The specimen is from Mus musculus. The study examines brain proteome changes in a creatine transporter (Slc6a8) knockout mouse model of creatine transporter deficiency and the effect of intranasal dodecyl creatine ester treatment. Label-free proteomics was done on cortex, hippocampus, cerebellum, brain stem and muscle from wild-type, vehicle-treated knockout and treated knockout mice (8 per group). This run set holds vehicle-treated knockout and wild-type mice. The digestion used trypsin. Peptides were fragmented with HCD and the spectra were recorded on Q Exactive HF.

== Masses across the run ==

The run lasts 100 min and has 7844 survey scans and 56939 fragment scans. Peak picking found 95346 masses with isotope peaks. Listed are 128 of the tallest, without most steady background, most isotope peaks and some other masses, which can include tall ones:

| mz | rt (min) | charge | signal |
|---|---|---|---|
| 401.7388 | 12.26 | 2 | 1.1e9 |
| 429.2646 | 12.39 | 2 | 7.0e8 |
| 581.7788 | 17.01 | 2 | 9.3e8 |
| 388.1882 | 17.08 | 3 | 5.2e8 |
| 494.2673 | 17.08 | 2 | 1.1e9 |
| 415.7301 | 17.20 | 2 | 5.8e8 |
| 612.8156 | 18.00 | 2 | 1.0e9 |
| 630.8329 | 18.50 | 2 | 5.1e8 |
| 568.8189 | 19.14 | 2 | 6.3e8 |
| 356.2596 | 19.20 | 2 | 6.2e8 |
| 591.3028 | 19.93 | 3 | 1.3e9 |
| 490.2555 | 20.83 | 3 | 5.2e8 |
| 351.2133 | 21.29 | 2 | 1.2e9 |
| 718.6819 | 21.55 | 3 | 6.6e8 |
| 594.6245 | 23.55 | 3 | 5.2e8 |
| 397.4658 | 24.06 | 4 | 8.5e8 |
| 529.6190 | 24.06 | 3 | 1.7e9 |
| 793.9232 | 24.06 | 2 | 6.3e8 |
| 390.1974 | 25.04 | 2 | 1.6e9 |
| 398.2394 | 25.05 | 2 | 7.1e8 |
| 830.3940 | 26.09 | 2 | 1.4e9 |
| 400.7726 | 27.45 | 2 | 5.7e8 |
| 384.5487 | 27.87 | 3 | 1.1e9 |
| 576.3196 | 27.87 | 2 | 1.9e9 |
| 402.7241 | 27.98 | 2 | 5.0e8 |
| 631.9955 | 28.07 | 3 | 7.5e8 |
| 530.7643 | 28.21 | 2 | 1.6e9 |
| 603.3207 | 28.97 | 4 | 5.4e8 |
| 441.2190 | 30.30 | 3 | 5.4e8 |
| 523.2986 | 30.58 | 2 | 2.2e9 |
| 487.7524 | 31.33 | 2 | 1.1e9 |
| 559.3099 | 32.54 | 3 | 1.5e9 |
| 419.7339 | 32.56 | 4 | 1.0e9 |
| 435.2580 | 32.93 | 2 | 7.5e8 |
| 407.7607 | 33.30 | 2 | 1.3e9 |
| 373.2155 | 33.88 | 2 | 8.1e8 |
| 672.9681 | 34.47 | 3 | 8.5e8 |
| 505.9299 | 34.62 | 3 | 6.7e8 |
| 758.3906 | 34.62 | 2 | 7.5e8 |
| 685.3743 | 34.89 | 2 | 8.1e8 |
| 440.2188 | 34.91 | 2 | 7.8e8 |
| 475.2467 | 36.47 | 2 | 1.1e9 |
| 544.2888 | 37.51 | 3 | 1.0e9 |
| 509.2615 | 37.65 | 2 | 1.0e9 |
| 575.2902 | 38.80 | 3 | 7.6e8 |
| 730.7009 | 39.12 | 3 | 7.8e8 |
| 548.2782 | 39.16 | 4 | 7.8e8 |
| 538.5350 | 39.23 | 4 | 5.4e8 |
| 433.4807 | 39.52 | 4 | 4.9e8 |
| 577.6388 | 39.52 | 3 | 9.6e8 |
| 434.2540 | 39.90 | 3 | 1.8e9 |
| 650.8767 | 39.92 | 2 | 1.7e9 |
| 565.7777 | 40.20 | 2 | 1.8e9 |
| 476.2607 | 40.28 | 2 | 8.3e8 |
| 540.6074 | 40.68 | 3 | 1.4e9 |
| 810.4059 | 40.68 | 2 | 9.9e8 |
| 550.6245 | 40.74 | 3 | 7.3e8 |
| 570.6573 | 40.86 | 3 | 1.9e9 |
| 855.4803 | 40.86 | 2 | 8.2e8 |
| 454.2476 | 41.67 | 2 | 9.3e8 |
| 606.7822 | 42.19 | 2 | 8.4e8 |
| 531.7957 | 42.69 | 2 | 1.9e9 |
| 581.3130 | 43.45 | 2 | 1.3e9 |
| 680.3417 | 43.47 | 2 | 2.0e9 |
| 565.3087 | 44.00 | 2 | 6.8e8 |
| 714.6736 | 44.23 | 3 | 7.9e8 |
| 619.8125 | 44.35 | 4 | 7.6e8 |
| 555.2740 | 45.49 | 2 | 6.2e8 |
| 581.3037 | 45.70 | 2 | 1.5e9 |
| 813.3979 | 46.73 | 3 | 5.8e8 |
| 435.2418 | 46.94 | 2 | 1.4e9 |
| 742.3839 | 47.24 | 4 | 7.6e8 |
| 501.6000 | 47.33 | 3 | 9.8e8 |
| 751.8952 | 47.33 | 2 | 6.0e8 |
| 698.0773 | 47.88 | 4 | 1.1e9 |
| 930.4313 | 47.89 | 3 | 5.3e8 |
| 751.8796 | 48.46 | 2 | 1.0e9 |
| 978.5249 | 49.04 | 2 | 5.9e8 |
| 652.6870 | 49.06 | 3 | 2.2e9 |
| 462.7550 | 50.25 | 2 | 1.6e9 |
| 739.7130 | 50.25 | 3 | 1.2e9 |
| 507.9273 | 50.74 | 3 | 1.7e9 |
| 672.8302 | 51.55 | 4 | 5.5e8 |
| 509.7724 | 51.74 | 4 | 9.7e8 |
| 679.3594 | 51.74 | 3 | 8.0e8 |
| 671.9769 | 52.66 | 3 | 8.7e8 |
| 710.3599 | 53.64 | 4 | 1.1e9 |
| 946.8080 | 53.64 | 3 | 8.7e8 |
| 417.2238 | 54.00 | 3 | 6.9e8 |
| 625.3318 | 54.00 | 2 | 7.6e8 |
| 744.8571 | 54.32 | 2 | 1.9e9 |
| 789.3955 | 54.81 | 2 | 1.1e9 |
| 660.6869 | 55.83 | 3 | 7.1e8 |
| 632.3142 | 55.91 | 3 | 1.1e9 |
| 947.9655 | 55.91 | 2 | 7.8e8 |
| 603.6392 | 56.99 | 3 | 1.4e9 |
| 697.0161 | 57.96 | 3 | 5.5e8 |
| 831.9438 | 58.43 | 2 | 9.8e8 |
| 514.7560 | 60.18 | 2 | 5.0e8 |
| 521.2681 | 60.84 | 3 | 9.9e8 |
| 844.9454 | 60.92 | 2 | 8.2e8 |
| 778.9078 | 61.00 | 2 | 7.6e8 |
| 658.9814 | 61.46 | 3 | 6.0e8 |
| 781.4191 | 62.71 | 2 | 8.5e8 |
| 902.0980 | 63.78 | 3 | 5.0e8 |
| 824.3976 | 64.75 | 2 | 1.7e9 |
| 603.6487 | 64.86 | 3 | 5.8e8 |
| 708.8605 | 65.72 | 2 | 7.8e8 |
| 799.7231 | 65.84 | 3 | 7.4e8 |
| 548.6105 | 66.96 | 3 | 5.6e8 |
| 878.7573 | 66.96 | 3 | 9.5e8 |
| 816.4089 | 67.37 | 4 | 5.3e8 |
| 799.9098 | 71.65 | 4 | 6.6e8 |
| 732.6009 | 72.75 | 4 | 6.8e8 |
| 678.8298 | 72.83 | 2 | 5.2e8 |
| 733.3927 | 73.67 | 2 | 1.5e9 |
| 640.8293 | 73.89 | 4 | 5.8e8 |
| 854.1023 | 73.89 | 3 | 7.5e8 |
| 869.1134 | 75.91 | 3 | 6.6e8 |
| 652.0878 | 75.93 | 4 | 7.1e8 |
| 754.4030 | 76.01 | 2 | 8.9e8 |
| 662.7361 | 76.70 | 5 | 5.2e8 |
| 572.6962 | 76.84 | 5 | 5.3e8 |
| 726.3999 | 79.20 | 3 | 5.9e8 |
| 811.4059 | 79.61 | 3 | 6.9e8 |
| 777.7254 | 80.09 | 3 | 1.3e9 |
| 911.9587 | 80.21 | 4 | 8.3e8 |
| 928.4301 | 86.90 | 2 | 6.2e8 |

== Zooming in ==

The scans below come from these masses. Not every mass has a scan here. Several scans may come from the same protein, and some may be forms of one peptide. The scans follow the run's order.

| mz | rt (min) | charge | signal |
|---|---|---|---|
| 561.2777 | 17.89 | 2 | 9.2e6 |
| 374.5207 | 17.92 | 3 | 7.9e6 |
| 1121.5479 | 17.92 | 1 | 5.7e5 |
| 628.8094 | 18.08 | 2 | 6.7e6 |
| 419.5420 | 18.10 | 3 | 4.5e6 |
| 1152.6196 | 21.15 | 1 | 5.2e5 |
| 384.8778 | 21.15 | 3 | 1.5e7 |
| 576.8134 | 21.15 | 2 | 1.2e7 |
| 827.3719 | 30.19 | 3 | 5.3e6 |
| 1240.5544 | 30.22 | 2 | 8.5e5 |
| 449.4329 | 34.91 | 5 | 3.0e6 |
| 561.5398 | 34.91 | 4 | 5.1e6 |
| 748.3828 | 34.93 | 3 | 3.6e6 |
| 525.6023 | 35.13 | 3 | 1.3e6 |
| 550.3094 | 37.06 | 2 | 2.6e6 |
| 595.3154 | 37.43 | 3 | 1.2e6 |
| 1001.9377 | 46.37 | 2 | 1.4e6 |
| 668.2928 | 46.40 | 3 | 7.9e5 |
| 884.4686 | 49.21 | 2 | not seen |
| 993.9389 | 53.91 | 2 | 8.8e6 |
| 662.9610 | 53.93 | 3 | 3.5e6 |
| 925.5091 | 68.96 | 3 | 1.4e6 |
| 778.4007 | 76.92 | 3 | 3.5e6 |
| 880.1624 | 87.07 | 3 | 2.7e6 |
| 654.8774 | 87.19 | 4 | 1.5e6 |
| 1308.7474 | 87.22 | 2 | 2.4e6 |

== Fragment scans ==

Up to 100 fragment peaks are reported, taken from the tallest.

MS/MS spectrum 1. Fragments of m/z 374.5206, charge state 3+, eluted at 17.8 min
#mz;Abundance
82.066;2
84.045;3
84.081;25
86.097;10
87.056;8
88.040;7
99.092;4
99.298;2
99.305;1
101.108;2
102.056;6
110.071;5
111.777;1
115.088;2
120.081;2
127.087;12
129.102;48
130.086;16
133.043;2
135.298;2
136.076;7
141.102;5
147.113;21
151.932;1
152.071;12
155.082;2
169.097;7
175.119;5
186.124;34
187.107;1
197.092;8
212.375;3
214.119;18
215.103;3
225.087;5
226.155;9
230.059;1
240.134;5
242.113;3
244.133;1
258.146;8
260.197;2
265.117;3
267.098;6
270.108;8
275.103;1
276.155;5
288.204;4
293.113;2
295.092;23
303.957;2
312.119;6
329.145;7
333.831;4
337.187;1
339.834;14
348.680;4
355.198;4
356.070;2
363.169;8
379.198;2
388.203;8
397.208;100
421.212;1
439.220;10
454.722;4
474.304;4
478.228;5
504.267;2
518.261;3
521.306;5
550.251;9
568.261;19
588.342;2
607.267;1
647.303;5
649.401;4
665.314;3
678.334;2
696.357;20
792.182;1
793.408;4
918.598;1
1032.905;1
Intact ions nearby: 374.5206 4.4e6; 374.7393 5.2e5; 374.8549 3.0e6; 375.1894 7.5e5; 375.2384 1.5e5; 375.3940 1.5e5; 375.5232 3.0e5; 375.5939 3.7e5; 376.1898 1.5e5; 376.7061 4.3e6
Top hit: NVDPKEYEK
Estimated confidence: very high, 99%
From: Titin (Ttn, A2ASS6)
Peak assignments:
mz,ion
84.045,Imm-E-H2O
84.081,Imm-K-NH3
87.056,a1
88.040,Imm-D
101.108,Imm-K
102.056,Imm-E
129.102,y1-H2O
130.086,y1-NH3
136.076,Imm-Y
147.113,y1
186.124,a2
187.107,internal-VD-CO
197.092,b2-NH3
214.119,b2
215.103,internal-VD
226.155,internal-PK
258.146,y2-H2O
265.117,internal-EY-CO
275.103,internal-EY-H2O
276.155,y2
293.113,internal-EY
312.119,b3-NH3
329.145,b3
337.187,internal-PKE-H2O
348.680,y5++
355.198,internal-PKE
388.203,y6-H2O++
397.208,y6++
421.212,y3-H2O
439.220,y3
454.722,y7++
518.261,internal-PKEY
550.251,y4-H2O
568.261,y4
647.303,internal-PKEYE
696.357,y5
793.408,y6

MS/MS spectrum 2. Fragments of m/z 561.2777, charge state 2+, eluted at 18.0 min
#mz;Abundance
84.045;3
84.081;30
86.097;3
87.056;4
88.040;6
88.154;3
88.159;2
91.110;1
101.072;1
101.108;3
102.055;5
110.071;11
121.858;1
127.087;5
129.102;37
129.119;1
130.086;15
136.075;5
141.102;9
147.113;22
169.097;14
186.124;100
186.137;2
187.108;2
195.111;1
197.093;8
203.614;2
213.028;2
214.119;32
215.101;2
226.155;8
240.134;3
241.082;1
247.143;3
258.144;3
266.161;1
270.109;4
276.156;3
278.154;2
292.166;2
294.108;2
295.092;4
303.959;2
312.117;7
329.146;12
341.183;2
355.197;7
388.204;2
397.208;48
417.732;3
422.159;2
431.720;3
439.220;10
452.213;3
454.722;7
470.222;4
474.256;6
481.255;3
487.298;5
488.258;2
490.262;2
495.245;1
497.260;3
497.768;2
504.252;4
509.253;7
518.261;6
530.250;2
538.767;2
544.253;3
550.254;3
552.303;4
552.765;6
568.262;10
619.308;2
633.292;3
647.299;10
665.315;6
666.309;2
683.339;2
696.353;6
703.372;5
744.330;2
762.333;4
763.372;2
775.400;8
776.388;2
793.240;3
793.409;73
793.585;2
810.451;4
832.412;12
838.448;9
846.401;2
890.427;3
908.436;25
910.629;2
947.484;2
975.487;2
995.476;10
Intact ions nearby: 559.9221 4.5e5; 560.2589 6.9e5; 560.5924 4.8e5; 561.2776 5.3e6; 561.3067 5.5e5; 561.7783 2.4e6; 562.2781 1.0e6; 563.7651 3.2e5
The same neutral mass as scan 1, at another charge and at about the same time. Recurring here: that scan's y1, y2, y3, y4, y5, y6, y6++ and y7++.
Top hit: NVDPKEYEK
Estimated confidence: very high, 99%
From: Titin (Ttn, A2ASS6)
Peak assignments:
mz,ion
84.045,Imm-E-H2O
84.081,Imm-K-NH3
87.056,a1
88.040,Imm-D
101.108,Imm-K
102.055,Imm-E
129.102,y1-H2O
130.086,y1-NH3
136.075,Imm-Y
147.113,y1
186.124,a2
187.108,internal-VD-CO
197.093,b2-NH3
214.119,b2
215.101,internal-VD
226.155,internal-PK
258.144,y2-H2O
276.156,y2
312.117,b3-NH3
329.146,b3
341.183,internal-DPK
355.197,internal-PKE
388.204,y6-H2O++
397.208,y6++
422.159,internal-EYE
439.220,y3
454.722,y7++
470.222,internal-DPKE
504.252,y8++
518.261,internal-PKEY
550.254,y4-H2O
552.765,p-NH3++
568.262,y4
666.309,b6-NH3
683.339,b6
696.353,y5
775.400,y6-H2O
776.388,y6-NH3
793.409,y6
846.401,b7
890.427,y7-H2O
908.436,y7

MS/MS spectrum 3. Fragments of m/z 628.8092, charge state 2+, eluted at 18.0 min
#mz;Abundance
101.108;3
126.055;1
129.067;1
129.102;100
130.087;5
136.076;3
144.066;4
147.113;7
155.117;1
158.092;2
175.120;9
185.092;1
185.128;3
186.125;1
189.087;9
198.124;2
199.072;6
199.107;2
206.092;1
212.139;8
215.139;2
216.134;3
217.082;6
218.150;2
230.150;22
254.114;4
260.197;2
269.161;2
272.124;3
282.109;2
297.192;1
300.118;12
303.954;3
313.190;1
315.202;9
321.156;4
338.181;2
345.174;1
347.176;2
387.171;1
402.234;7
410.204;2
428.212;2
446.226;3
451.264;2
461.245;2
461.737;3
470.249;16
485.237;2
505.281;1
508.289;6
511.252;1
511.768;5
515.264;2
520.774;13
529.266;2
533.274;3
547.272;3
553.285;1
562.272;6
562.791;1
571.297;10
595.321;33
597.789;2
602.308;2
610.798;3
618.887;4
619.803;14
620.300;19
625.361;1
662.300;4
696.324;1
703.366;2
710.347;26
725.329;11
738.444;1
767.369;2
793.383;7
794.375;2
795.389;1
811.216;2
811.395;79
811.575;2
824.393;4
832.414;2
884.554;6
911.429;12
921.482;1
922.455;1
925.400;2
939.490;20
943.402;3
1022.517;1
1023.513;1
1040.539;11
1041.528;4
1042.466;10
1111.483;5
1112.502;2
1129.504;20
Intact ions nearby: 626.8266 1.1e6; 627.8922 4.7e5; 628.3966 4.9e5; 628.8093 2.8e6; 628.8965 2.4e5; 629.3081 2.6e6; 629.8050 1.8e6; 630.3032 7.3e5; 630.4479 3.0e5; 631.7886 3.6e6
Top hit: DTTKTDSGLYR
Estimated confidence: very high, 99%
From: Titin (Ttn, A2ASS6)
Peak assignments:
mz,ion
101.108,Imm-K
136.076,Imm-Y
158.092,y1-NH3
175.120,y1
189.087,a2
199.072,b2-H2O
212.139,internal-TK-H2O
217.082,b2
230.150,internal-TK
300.118,b3-H2O
321.156,y2-NH3
338.181,y2
345.174,internal-KTD
428.212,b4-H2O
446.226,b4
451.264,y3
461.245,y8-H2O++
461.737,y8-NH3++
470.249,y8++
508.289,y4
511.768,y9-H2O++
520.774,y9++
529.266,b5-H2O
547.272,b5
571.297,y10++
595.321,y5
619.803,p-H2O++
620.300,p-NH3++
662.300,b6
710.347,y6
793.383,y7-H2O
794.375,y7-NH3
811.395,y7
921.482,y8-H2O
922.455,y8-NH3
939.490,y8
1023.513,y9-NH3
1040.539,y9
Another precursor seems to contribute: KSMSVYC[+57.0215]SPAK/2 at m/z 629.30, with y1 147.113, b2 216.134, y2 218.150, y3 315.202, b3 347.176, y4 402.234, b5 533.274, y6 725.329, y7 824.393, y8 911.429, b8 943.402, y9 1042.466, y10 1129.504

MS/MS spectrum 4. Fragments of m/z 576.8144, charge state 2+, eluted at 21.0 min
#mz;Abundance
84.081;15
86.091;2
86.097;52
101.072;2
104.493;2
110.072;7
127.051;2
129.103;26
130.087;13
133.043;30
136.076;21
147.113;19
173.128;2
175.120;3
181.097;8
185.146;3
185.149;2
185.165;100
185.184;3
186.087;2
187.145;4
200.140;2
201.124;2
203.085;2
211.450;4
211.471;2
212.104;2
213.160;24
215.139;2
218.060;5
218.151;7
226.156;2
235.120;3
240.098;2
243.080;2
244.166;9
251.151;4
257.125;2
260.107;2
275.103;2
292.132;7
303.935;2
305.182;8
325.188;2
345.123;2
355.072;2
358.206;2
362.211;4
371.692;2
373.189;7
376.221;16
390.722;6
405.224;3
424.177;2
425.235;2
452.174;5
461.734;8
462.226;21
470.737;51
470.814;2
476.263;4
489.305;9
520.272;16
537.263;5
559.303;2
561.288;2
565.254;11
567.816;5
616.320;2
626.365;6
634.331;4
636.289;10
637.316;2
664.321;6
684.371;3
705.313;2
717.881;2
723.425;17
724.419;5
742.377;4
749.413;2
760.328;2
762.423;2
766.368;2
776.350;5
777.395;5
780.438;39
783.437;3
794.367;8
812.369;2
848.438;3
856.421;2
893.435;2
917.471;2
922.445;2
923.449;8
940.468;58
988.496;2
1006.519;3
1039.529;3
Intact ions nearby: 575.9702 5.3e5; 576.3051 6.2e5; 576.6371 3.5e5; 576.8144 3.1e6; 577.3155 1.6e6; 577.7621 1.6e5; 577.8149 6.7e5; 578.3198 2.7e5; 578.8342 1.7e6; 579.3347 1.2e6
Top hit: LVC[+57.0215]GPHIASAK
Estimated confidence: very high, 99%
From: Titin (Ttn, A2ASS6)
Peak assignments:
mz,ion
84.081,Imm-K-NH3
86.097,Imm-L/I
110.072,Imm-H
129.103,y1-H2O
130.087,y1-NH3
133.043,Imm-C(cam)
147.113,y1
185.165,a2
200.140,y2-H2O
201.124,y2-NH3
213.160,b2
218.060,internal-C[+57.0215]G
218.151,y2
235.120,internal-PH
251.151,internal-HI
260.107,internal-VC[+57.0215]
305.182,y3
358.206,y4-H2O
362.211,y7++
373.189,b3
376.221,y4
390.722,y8++
405.224,internal-GPHI
452.174,internal-C[+57.0215]GPH
461.734,y9-H2O++
462.226,y9-NH3++
470.737,y9++
489.305,y5
520.272,y10++
567.816,p-H2O++
626.365,y6
664.321,b6
723.425,y7
749.413,a7
762.423,y8-H2O
777.395,b7
780.438,y8
848.438,b8
917.471,b9-H2O
922.445,y9-H2O
923.449,y9-NH3
940.468,y9
988.496,b10-H2O
1006.519,b10
1039.529,y10

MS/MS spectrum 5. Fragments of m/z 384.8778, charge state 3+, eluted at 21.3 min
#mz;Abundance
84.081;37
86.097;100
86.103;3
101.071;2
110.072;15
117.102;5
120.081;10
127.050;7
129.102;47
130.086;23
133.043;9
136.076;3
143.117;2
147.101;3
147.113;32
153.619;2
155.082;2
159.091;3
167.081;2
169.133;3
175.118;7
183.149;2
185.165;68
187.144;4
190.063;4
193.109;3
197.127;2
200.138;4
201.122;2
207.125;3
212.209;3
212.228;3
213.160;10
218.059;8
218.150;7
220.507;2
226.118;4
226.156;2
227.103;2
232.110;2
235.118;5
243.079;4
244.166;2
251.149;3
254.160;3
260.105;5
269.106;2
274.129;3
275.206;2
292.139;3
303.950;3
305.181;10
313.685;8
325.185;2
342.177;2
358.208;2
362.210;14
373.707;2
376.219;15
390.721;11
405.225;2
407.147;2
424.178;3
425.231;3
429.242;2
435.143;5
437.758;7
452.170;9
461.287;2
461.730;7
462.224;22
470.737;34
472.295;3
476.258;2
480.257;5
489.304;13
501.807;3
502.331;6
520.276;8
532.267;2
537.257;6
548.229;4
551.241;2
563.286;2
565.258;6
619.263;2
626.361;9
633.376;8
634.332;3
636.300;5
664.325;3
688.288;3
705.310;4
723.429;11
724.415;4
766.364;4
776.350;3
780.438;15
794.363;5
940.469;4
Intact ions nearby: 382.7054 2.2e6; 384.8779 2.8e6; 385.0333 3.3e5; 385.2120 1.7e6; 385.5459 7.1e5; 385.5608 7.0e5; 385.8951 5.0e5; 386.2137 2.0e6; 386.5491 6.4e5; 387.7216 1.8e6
Same neutral mass as scan 4, at another charge and at about the same time. Recurring here: that scan's y5, y6, y7++, y8, y8++, y9, y9++ and y10++.
Top hit: LVC[+57.0215]GPHIASAK
Estimated confidence: very high, 99%
From: Titin (Ttn, A2ASS6)
Peak assignments:
mz,ion
84.081,Imm-K-NH3
86.097,Imm-L/I
110.072,Imm-H
129.102,y1-H2O
130.086,y1-NH3
133.043,Imm-C(cam)
147.113,y1
155.082,internal-GP
185.165,a2
190.063,internal-C[+57.0215]G-CO
200.138,y2-H2O
201.122,y2-NH3
207.125,internal-PH-CO
213.160,b2
218.059,internal-C[+57.0215]G
218.150,y2
232.110,internal-VC[+57.0215]-CO
235.118,internal-PH
251.149,internal-HI
260.105,internal-VC[+57.0215]
292.139,internal-GPH
305.181,y3
313.685,y6++
358.208,y4-H2O
362.210,y7++
376.219,y4
390.721,y8++
405.225,internal-GPHI
452.170,internal-C[+57.0215]GPH
461.730,y9-H2O++
462.224,y9-NH3++
470.737,y9++
489.304,y5
520.276,y10++
626.361,y6
664.325,b6
780.438,y8
940.469,y9

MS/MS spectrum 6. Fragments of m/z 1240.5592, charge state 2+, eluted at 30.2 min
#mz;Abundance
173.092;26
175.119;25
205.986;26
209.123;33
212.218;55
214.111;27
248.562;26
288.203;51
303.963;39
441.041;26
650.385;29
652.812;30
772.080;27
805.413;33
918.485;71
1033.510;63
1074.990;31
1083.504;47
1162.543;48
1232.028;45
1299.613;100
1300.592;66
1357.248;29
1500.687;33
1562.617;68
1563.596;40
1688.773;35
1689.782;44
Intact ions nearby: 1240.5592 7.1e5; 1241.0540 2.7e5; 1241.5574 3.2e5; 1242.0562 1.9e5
Top hit: AEDQGQYTC[+57.0215]KHEDLETSAELR
Estimated confidence: high, 90%
From: Titin (Ttn, A2ASS6)
Peak assignments:
mz,ion
173.092,a2
175.119,y1
288.203,y2
805.413,y7
918.485,y8
1033.510,y9
1162.543,y10
1232.028,p-NH3++
1299.613,y11
1562.617,b13
1688.773,y14
1689.782,y14 isotope

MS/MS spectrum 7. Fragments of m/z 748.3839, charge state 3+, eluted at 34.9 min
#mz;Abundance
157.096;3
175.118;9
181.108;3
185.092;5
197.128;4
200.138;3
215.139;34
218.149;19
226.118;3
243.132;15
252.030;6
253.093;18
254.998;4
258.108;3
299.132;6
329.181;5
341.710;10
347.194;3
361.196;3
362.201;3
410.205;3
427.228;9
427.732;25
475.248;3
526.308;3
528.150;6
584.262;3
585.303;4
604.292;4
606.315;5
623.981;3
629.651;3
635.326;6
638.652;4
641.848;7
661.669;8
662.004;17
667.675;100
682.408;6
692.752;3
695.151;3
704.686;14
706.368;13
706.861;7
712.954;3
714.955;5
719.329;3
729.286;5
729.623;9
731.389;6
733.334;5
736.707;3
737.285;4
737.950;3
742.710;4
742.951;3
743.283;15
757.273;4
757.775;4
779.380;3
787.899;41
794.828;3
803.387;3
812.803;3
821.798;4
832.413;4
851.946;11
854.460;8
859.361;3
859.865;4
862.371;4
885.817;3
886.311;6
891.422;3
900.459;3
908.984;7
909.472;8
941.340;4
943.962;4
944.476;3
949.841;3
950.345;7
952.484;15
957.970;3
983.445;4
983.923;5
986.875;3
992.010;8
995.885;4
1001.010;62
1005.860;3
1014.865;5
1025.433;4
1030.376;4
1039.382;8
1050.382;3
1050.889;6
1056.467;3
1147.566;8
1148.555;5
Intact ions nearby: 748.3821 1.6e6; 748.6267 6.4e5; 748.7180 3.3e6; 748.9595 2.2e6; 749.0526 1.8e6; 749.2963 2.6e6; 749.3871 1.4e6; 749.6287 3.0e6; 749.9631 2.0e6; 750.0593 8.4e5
Top hit: LEPSNKYEISIDGDRHTLR
Estimated confidence: very high, 99%
From: Titin (Ttn, A2ASS6)
Peak assignments:
mz,ion
175.118,y1
215.139,a2
243.132,b2
341.710,y5++
427.228,internal-PSNK
427.732,y7++
526.308,y4
585.303,y10++
635.326,y16+++
641.848,y11++
667.675,y17+++
682.408,y5
706.368,y12++
742.710,p-NH3+++
779.380,y13-NH3++
787.899,y13++
832.413,b7
851.946,y14++
854.460,y7
900.459,y15-NH3++
943.962,y16-NH3++
952.484,y16++
992.010,y17-H2O++
1001.010,y17++

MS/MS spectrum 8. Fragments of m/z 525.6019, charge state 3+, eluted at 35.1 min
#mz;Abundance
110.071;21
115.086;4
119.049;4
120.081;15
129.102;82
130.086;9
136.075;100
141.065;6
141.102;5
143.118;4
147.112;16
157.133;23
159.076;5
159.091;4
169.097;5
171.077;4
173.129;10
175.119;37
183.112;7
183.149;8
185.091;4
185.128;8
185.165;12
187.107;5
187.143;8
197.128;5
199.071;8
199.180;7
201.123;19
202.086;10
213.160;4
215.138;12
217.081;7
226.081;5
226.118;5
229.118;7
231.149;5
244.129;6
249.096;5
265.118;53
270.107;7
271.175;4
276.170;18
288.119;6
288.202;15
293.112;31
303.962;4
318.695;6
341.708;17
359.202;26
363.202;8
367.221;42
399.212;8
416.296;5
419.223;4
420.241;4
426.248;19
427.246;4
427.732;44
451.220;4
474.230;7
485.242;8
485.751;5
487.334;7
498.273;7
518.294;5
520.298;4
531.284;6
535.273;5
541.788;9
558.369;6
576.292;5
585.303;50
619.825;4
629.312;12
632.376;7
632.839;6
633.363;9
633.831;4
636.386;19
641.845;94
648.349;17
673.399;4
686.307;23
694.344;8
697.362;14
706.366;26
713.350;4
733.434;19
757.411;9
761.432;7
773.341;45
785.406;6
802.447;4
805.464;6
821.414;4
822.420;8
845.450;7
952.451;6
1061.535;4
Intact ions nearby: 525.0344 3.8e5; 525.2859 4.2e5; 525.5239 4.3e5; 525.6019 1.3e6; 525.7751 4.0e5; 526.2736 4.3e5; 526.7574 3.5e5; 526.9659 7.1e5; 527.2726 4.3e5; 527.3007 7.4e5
Against scan 7, the neutral mass is about 668.35 Da lighter. Recurring here: scan 7's y1, y5++, y7++, y10++, y11++ and y12++.
Top hit: YEISIDGDRHTLR
Estimated confidence: very high, 99%
From: Titin (Ttn, A2ASS6)
Peak assignments:
mz,ion
110.071,Imm-H
136.075,Imm-Y
173.129,internal-IS-CO
175.119,y1
183.112,internal-IS-H2O
187.143,internal-TL-CO
197.128,internal-TL-H2O
201.123,internal-IS
215.138,internal-TL
229.118,internal-ID
265.118,a2
271.175,y2-NH3
288.202,y2
293.112,b2
341.708,y5++
419.223,y7-NH3++
427.732,y7++
485.242,y8++
541.788,y9++
585.303,y10++
632.839,y11-H2O++
641.845,y11++
697.362,y12-H2O++
706.366,y12++
952.451,y8-NH3

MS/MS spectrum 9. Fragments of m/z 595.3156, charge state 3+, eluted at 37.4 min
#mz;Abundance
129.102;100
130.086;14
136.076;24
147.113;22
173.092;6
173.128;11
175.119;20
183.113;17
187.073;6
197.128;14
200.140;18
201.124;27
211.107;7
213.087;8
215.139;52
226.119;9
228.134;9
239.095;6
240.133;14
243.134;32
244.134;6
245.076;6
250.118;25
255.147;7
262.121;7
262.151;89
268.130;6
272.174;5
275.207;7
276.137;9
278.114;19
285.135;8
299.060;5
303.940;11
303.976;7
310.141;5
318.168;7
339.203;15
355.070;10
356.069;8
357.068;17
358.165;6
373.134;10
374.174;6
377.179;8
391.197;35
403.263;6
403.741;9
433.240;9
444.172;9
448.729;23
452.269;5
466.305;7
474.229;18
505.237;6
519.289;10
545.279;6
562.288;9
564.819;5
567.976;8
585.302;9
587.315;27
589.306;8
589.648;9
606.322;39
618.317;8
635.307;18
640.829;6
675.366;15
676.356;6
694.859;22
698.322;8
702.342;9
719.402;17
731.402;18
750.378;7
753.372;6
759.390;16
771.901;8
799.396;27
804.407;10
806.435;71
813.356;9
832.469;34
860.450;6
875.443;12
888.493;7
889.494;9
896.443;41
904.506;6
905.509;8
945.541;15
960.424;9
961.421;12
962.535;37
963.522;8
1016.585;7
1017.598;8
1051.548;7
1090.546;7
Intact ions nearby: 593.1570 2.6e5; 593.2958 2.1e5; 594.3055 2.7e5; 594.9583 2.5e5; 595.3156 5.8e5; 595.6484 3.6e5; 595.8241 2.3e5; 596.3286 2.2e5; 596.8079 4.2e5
Top hit: EIKLEM[+15.9949]KPPDIPDSR
Estimated confidence: very high, 99%
From: Titin (Ttn, A2ASS6)
Peak assignments:
mz,ion
175.119,y1
215.139,a2
243.134,b2
262.151,y2
310.141,internal-PPD
377.179,y3
391.197,y7-H2O++
448.729,y8++
466.305,b4-H2O
474.229,y4
587.315,y5
589.306,p-H2O+++
635.307,internal-PPDIPD
702.342,y6
799.396,y7
888.493,b7
896.443,y8
Another precursor seems to contribute: EVGVSISGSTVR/2 at m/z 595.82, with y5 519.289, y6 606.322, y7 719.402, y8 806.435, y9 905.509

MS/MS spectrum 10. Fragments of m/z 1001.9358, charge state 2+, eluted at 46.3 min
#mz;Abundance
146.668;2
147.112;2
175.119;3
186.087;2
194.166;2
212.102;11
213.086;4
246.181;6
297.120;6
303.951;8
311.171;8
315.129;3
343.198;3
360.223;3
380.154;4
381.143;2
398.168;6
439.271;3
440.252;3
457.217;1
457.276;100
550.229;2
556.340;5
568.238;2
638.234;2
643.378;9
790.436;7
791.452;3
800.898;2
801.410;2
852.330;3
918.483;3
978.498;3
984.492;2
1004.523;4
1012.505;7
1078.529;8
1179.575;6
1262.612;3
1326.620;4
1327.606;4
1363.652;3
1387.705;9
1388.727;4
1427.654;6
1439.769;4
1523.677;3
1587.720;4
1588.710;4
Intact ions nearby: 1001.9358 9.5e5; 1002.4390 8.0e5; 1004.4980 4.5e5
Top hit: EGQTC[+57.0215]TM[+15.9949]TC[+57.0215]QFSVPNVK
Estimated confidence: very high, 99%
From: Titin (Ttn, A2ASS6)
Peak assignments:
mz,ion
147.112,y1
186.087,internal-GQ
212.102,internal-PN
246.181,y2
297.120,b3-H2O
311.171,internal-VPN
315.129,b3
343.198,y3-NH3
360.223,y3
398.168,b4-H2O
440.252,y4-NH3
457.276,y4
556.340,y5
643.378,y6
790.436,y7
1078.529,y9
1179.575,y10
1262.612,y11-CH4SO
1326.620,y11
1427.654,y12

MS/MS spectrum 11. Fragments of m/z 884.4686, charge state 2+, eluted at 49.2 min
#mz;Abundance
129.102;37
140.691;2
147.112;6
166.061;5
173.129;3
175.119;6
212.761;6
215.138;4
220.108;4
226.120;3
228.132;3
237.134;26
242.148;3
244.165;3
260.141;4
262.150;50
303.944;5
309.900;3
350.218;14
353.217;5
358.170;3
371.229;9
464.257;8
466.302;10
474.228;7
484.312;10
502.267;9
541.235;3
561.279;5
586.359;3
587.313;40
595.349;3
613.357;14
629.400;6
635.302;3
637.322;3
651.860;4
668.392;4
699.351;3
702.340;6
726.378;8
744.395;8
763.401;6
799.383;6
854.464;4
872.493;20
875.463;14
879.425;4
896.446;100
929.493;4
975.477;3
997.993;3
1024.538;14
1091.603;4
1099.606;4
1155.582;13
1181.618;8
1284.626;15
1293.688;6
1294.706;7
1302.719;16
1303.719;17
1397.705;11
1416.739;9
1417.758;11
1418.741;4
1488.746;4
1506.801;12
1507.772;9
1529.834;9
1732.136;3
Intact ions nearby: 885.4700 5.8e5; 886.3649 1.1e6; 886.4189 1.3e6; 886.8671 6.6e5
Relative to scan 9, this peptide measures about 16.00 Da lighter. Recurring here: scan 9's y1, y2, y4, y5, y6 and y8. Moved by the same mass: scan 9's b7 to 872.493.
Top hit: EIKLEMKPPDIPDSR
Estimated confidence: very high, 99%
From: Titin (Ttn, A2ASS6)
Peak assignments:
mz,ion
175.119,y1
215.138,a2
260.141,internal-MK
262.150,y2
353.217,b3-H2O
371.229,b3
466.302,b4-H2O
474.228,y4
484.312,b4
502.267,internal-KLEM
587.313,y5
595.349,b5-H2O
613.357,b5
635.302,internal-PPDIPD
699.351,y12++
702.340,y6
726.378,b6-H2O
744.395,b6
763.401,y13++
872.493,b7
875.463,p-H2O++
879.425,y8-NH3
896.446,y8
1024.538,y9
1155.582,y10
1181.618,b10
1284.626,y11
1294.706,b11
1397.705,y12

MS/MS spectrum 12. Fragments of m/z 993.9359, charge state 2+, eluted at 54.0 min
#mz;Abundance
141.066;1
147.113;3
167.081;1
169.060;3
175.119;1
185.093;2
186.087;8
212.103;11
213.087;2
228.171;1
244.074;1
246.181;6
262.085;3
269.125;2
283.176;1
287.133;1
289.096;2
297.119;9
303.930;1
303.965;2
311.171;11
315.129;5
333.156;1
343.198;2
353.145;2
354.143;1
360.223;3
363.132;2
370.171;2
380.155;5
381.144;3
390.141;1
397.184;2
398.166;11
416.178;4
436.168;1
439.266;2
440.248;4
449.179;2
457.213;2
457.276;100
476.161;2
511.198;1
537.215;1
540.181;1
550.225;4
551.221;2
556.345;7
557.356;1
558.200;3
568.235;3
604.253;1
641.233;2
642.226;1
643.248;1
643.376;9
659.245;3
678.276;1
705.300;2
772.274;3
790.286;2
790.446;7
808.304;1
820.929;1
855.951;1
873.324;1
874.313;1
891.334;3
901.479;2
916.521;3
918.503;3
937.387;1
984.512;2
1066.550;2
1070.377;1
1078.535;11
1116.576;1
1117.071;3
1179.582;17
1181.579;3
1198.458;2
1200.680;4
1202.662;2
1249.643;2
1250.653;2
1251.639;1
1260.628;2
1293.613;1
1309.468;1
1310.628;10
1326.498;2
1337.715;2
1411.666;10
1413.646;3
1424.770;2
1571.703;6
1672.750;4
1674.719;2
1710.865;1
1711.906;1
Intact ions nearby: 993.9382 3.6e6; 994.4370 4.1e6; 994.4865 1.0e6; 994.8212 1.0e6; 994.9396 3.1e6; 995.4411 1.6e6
Relative to scan 10, the neutral mass is about 16.00 Da lighter. The peaks in common include that scan's y2, y3, y4, y5, y6, y7, y9 and y10. Shifted by that mass: that scan's y11 to 1310.628, y12 to 1411.666.
Top hit: EGQTC[+57.0215]TMTC[+57.0215]QFSVPNVK
Estimated confidence: very high, 99%
From: Titin (Ttn, A2ASS6)
Peak assignments:
mz,ion
147.113,y1
169.060,b2-H2O
186.087,internal-GQ
212.103,internal-PN
228.171,y2-H2O
244.074,internal-TC[+57.0215]-H2O
246.181,y2
262.085,internal-TC[+57.0215]
287.133,a3
289.096,internal-C[+57.0215]Q
297.119,b3-H2O
311.171,internal-VPN
315.129,b3
343.198,y3-NH3
360.223,y3
363.132,internal-TC[+57.0215]T
390.141,internal-QTC[+57.0215]
398.166,b4-H2O
416.178,b4
436.168,internal-C[+57.0215]QF
439.266,y4-H2O
440.248,y4-NH3
457.276,y4
537.215,internal-TC[+57.0215]QF
556.345,y5
558.200,b5-H2O
643.376,y6
659.245,b6-H2O
790.286,b7-H2O
790.446,y7
891.334,b8-H2O
901.479,y8-NH3
918.503,y8
1078.535,y9
1179.582,y10
1310.628,y11
1326.498,b11-H2O
1411.666,y12
1571.703,y13
1672.750,y14

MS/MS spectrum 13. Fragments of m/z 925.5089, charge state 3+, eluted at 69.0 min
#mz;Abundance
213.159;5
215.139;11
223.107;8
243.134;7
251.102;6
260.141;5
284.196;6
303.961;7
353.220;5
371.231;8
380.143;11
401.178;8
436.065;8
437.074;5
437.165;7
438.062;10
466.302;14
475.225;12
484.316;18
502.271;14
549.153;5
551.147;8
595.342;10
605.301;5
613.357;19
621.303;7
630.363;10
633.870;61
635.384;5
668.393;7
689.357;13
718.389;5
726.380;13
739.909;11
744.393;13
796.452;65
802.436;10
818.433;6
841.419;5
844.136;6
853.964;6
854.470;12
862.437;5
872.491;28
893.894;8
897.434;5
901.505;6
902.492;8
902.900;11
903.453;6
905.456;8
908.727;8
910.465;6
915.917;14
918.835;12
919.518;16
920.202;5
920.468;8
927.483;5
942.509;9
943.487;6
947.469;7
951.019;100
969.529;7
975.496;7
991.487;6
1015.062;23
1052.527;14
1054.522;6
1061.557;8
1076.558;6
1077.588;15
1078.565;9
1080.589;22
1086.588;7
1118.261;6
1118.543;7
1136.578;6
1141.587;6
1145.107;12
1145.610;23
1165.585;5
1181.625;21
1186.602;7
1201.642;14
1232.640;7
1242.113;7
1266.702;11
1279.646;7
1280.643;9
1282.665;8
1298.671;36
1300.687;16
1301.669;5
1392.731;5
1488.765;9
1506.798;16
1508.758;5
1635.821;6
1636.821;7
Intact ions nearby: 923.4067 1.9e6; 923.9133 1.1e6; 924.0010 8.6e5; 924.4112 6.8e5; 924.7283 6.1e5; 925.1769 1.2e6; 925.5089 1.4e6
Top hit: EIKLEMKPPDIPDSRVPIPTMPIR via the M+2 peak
Estimated confidence: high, 90%
From: Titin (Ttn, A2ASS6)
Peak assignments:
mz,ion
215.139,a2
243.134,b2
260.141,internal-MK
353.220,b3-H2O
371.231,b3
466.302,b4-H2O
484.316,b4
502.271,internal-KLEM
595.342,b5-H2O
613.357,b5
633.870,y11++
726.380,b6-H2O
739.909,y13++
744.393,b6
796.452,y14++
844.136,y22+++
853.964,y15++
854.470,b7-H2O
872.491,b7
902.492,y16++
918.835,p-H2O+++
942.509,y17-NH3++
951.019,y17++
969.529,b8
1015.062,y18++
1080.589,y19++
1136.578,y20-NH3++
1145.107,y20++
1145.610,y20++ isotope
1181.625,b10
1201.642,y21++
1488.765,b13-H2O
1506.798,b13

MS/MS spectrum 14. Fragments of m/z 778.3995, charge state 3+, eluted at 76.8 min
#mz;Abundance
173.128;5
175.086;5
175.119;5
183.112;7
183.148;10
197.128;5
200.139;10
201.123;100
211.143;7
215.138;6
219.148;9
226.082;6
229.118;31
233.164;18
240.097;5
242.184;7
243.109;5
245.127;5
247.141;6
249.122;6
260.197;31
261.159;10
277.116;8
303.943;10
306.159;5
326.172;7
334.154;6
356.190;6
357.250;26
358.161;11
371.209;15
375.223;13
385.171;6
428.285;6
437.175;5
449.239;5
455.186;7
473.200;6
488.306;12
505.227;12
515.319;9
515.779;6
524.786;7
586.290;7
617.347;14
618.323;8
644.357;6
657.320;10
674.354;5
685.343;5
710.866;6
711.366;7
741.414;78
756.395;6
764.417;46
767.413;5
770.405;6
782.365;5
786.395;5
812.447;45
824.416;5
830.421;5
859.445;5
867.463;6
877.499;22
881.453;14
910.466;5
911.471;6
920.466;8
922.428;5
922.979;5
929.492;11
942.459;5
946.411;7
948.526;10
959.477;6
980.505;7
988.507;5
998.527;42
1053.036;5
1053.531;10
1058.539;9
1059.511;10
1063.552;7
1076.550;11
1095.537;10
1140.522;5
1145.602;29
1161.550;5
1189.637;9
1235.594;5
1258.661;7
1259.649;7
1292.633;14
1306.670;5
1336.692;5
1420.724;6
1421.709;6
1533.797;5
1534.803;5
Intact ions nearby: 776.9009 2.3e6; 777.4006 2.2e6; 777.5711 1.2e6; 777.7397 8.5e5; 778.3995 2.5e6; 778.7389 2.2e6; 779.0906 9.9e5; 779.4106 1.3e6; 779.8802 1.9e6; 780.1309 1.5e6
Top hit: DIENQTVLKDNDAIFEIDIK
Estimated confidence: very high, 99%
From: Titin (Ttn, A2ASS6)
Peak assignments:
mz,ion
201.123,a2
229.118,b2
242.184,y2-H2O
260.197,y2
358.161,b3
375.223,y3
473.200,internal-ENQT
488.306,y4
505.227,internal-FEID
617.347,y5
710.866,y12++
711.366,y12++ isotope
764.417,y6
767.413,y13++
782.365,b7-H2O
867.463,y15++
877.499,y7
922.979,y16-NH3++
948.526,y8
988.507,y17++
1053.036,y18++
1053.531,y18++ isotope
1063.552,y9
1292.633,y11
1420.724,y12
1533.797,y13
1534.803,y13 isotope

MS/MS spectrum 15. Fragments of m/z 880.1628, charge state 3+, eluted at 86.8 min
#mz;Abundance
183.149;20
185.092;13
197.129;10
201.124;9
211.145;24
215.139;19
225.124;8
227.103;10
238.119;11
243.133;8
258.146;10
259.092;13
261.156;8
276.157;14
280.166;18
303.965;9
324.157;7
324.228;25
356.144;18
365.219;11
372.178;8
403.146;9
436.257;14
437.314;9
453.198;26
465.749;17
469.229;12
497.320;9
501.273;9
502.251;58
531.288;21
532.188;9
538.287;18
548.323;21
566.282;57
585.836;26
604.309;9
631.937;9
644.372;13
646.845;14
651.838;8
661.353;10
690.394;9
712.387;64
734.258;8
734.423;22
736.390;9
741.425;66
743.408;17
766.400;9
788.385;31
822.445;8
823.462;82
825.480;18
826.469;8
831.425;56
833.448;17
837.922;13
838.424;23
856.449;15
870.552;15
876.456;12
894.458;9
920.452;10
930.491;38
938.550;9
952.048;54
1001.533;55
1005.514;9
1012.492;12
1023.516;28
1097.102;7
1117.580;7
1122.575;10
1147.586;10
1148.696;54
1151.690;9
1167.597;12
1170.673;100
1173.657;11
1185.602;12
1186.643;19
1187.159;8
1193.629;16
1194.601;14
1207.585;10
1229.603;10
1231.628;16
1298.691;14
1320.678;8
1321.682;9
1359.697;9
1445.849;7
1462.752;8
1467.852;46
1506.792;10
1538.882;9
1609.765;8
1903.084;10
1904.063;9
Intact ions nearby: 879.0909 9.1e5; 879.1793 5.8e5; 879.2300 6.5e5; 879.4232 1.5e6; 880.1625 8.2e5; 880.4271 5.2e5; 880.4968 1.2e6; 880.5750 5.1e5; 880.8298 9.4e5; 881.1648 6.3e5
Top hit: no peptide assigned

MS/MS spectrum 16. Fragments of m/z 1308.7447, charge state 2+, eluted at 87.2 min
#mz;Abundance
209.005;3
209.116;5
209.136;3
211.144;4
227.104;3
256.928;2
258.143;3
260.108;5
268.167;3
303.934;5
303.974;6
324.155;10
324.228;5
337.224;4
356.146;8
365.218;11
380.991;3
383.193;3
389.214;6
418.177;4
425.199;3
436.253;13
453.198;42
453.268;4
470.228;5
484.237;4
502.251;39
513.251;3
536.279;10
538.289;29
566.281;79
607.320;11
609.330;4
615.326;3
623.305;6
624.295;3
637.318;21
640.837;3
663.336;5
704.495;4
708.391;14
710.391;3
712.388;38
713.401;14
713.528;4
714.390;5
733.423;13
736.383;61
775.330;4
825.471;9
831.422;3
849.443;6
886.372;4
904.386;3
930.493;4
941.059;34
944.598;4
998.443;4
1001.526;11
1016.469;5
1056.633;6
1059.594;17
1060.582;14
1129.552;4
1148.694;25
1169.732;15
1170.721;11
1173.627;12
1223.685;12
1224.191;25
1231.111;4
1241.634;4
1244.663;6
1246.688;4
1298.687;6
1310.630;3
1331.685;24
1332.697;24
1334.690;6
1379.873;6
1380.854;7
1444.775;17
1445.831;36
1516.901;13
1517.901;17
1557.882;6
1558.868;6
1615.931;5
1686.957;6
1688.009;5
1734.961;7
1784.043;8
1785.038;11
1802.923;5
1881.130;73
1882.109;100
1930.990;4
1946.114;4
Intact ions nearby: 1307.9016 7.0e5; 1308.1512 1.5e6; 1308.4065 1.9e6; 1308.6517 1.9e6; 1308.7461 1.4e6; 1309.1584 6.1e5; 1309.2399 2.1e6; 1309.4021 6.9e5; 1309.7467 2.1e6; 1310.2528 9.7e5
Top hit: AVPPEEIPPAVAPSIPLLLPLPEEK
Estimated confidence: very high, 99%
From: Titin (Ttn, A2ASS6)
Peak assignments:
mz,ion
258.143,y2-H2O
268.167,b3
324.155,internal-PPE
324.228,internal-IPL
337.224,a4
356.146,internal-PEE
365.218,b4
436.253,internal-PPAVA
453.198,internal-PPEE
484.237,y4-H2O
502.251,y4
566.281,internal-PPEEI
615.326,y5
623.305,b6
663.336,internal-PPEEIP
708.391,a7
712.388,y6
736.383,b7
825.471,y7
930.493,b9
941.059,y18++
1001.526,b10
1148.694,y10
1223.685,y23++
1224.191,y23++ isotope
1516.901,y14
1517.901,y14 isotope
1784.043,y17
1785.038,y17 isotope
1881.130,y18

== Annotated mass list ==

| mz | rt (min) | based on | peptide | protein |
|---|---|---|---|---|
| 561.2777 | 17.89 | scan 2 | NVDPKEYEK | Ttn |
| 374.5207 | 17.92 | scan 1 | NVDPKEYEK | Ttn |
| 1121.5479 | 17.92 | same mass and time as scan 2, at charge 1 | NVDPKEYEK | Ttn |
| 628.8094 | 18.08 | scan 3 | DTTKTDSGLYR | Ttn |
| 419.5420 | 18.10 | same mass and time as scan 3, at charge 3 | DTTKTDSGLYR | Ttn |
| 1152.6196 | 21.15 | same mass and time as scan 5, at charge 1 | LVC[+57.0215]GPHIASAK | Ttn |
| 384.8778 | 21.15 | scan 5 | LVC[+57.0215]GPHIASAK | Ttn |
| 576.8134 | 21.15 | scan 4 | LVC[+57.0215]GPHIASAK | Ttn |
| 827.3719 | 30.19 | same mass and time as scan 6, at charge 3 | AEDQGQYTC[+57.0215]KHEDLETSAELR | Ttn |
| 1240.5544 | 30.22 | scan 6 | AEDQGQYTC[+57.0215]KHEDLETSAELR | Ttn |
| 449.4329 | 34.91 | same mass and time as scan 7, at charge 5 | LEPSNKYEISIDGDRHTLR | Ttn |
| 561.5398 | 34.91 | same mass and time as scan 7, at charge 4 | LEPSNKYEISIDGDRHTLR | Ttn |
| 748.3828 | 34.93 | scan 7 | LEPSNKYEISIDGDRHTLR | Ttn |
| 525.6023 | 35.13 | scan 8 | YEISIDGDRHTLR | Ttn |
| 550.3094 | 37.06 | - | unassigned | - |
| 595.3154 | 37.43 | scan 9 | EIKLEM[+15.9949]KPPDIPDSR | Ttn |
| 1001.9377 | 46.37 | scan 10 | EGQTC[+57.0215]TM[+15.9949]TC[+57.0215]QFSVPNVK | Ttn |
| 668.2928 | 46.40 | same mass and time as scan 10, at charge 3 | EGQTC[+57.0215]TM[+15.9949]TC[+57.0215]QFSVPNVK | Ttn |
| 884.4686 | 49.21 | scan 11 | EIKLEMKPPDIPDSR | Ttn |
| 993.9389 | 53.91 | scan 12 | EGQTC[+57.0215]TMTC[+57.0215]QFSVPNVK | Ttn |
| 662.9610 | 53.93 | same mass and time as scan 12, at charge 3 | EGQTC[+57.0215]TMTC[+57.0215]QFSVPNVK | Ttn |
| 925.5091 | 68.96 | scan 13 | EIKLEMKPPDIPDSRVPIPTMPIR via the M+2 peak | Ttn |
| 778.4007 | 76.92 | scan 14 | DIENQTVLKDNDAIFEIDIK | Ttn |
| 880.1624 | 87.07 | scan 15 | unassigned | - |
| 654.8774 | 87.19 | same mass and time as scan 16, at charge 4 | AVPPEEIPPAVAPSIPLLLPLPEEK | Ttn |
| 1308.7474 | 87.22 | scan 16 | AVPPEEIPPAVAPSIPLLLPLPEEK | Ttn |

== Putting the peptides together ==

- Scans 1, 2, 3, 4, 5, 6, 7, 8, 9, 10, 11, 12, 13, 14 and 16: 11 peptides of Titin (Ttn, A2ASS6). These scans cover residues 9404-9414, 9473-9481, 9549-9568, 9585-9603, 9617-9627, 9646-9662, 9696-9716 and 9815-9863 of its 35213 residues.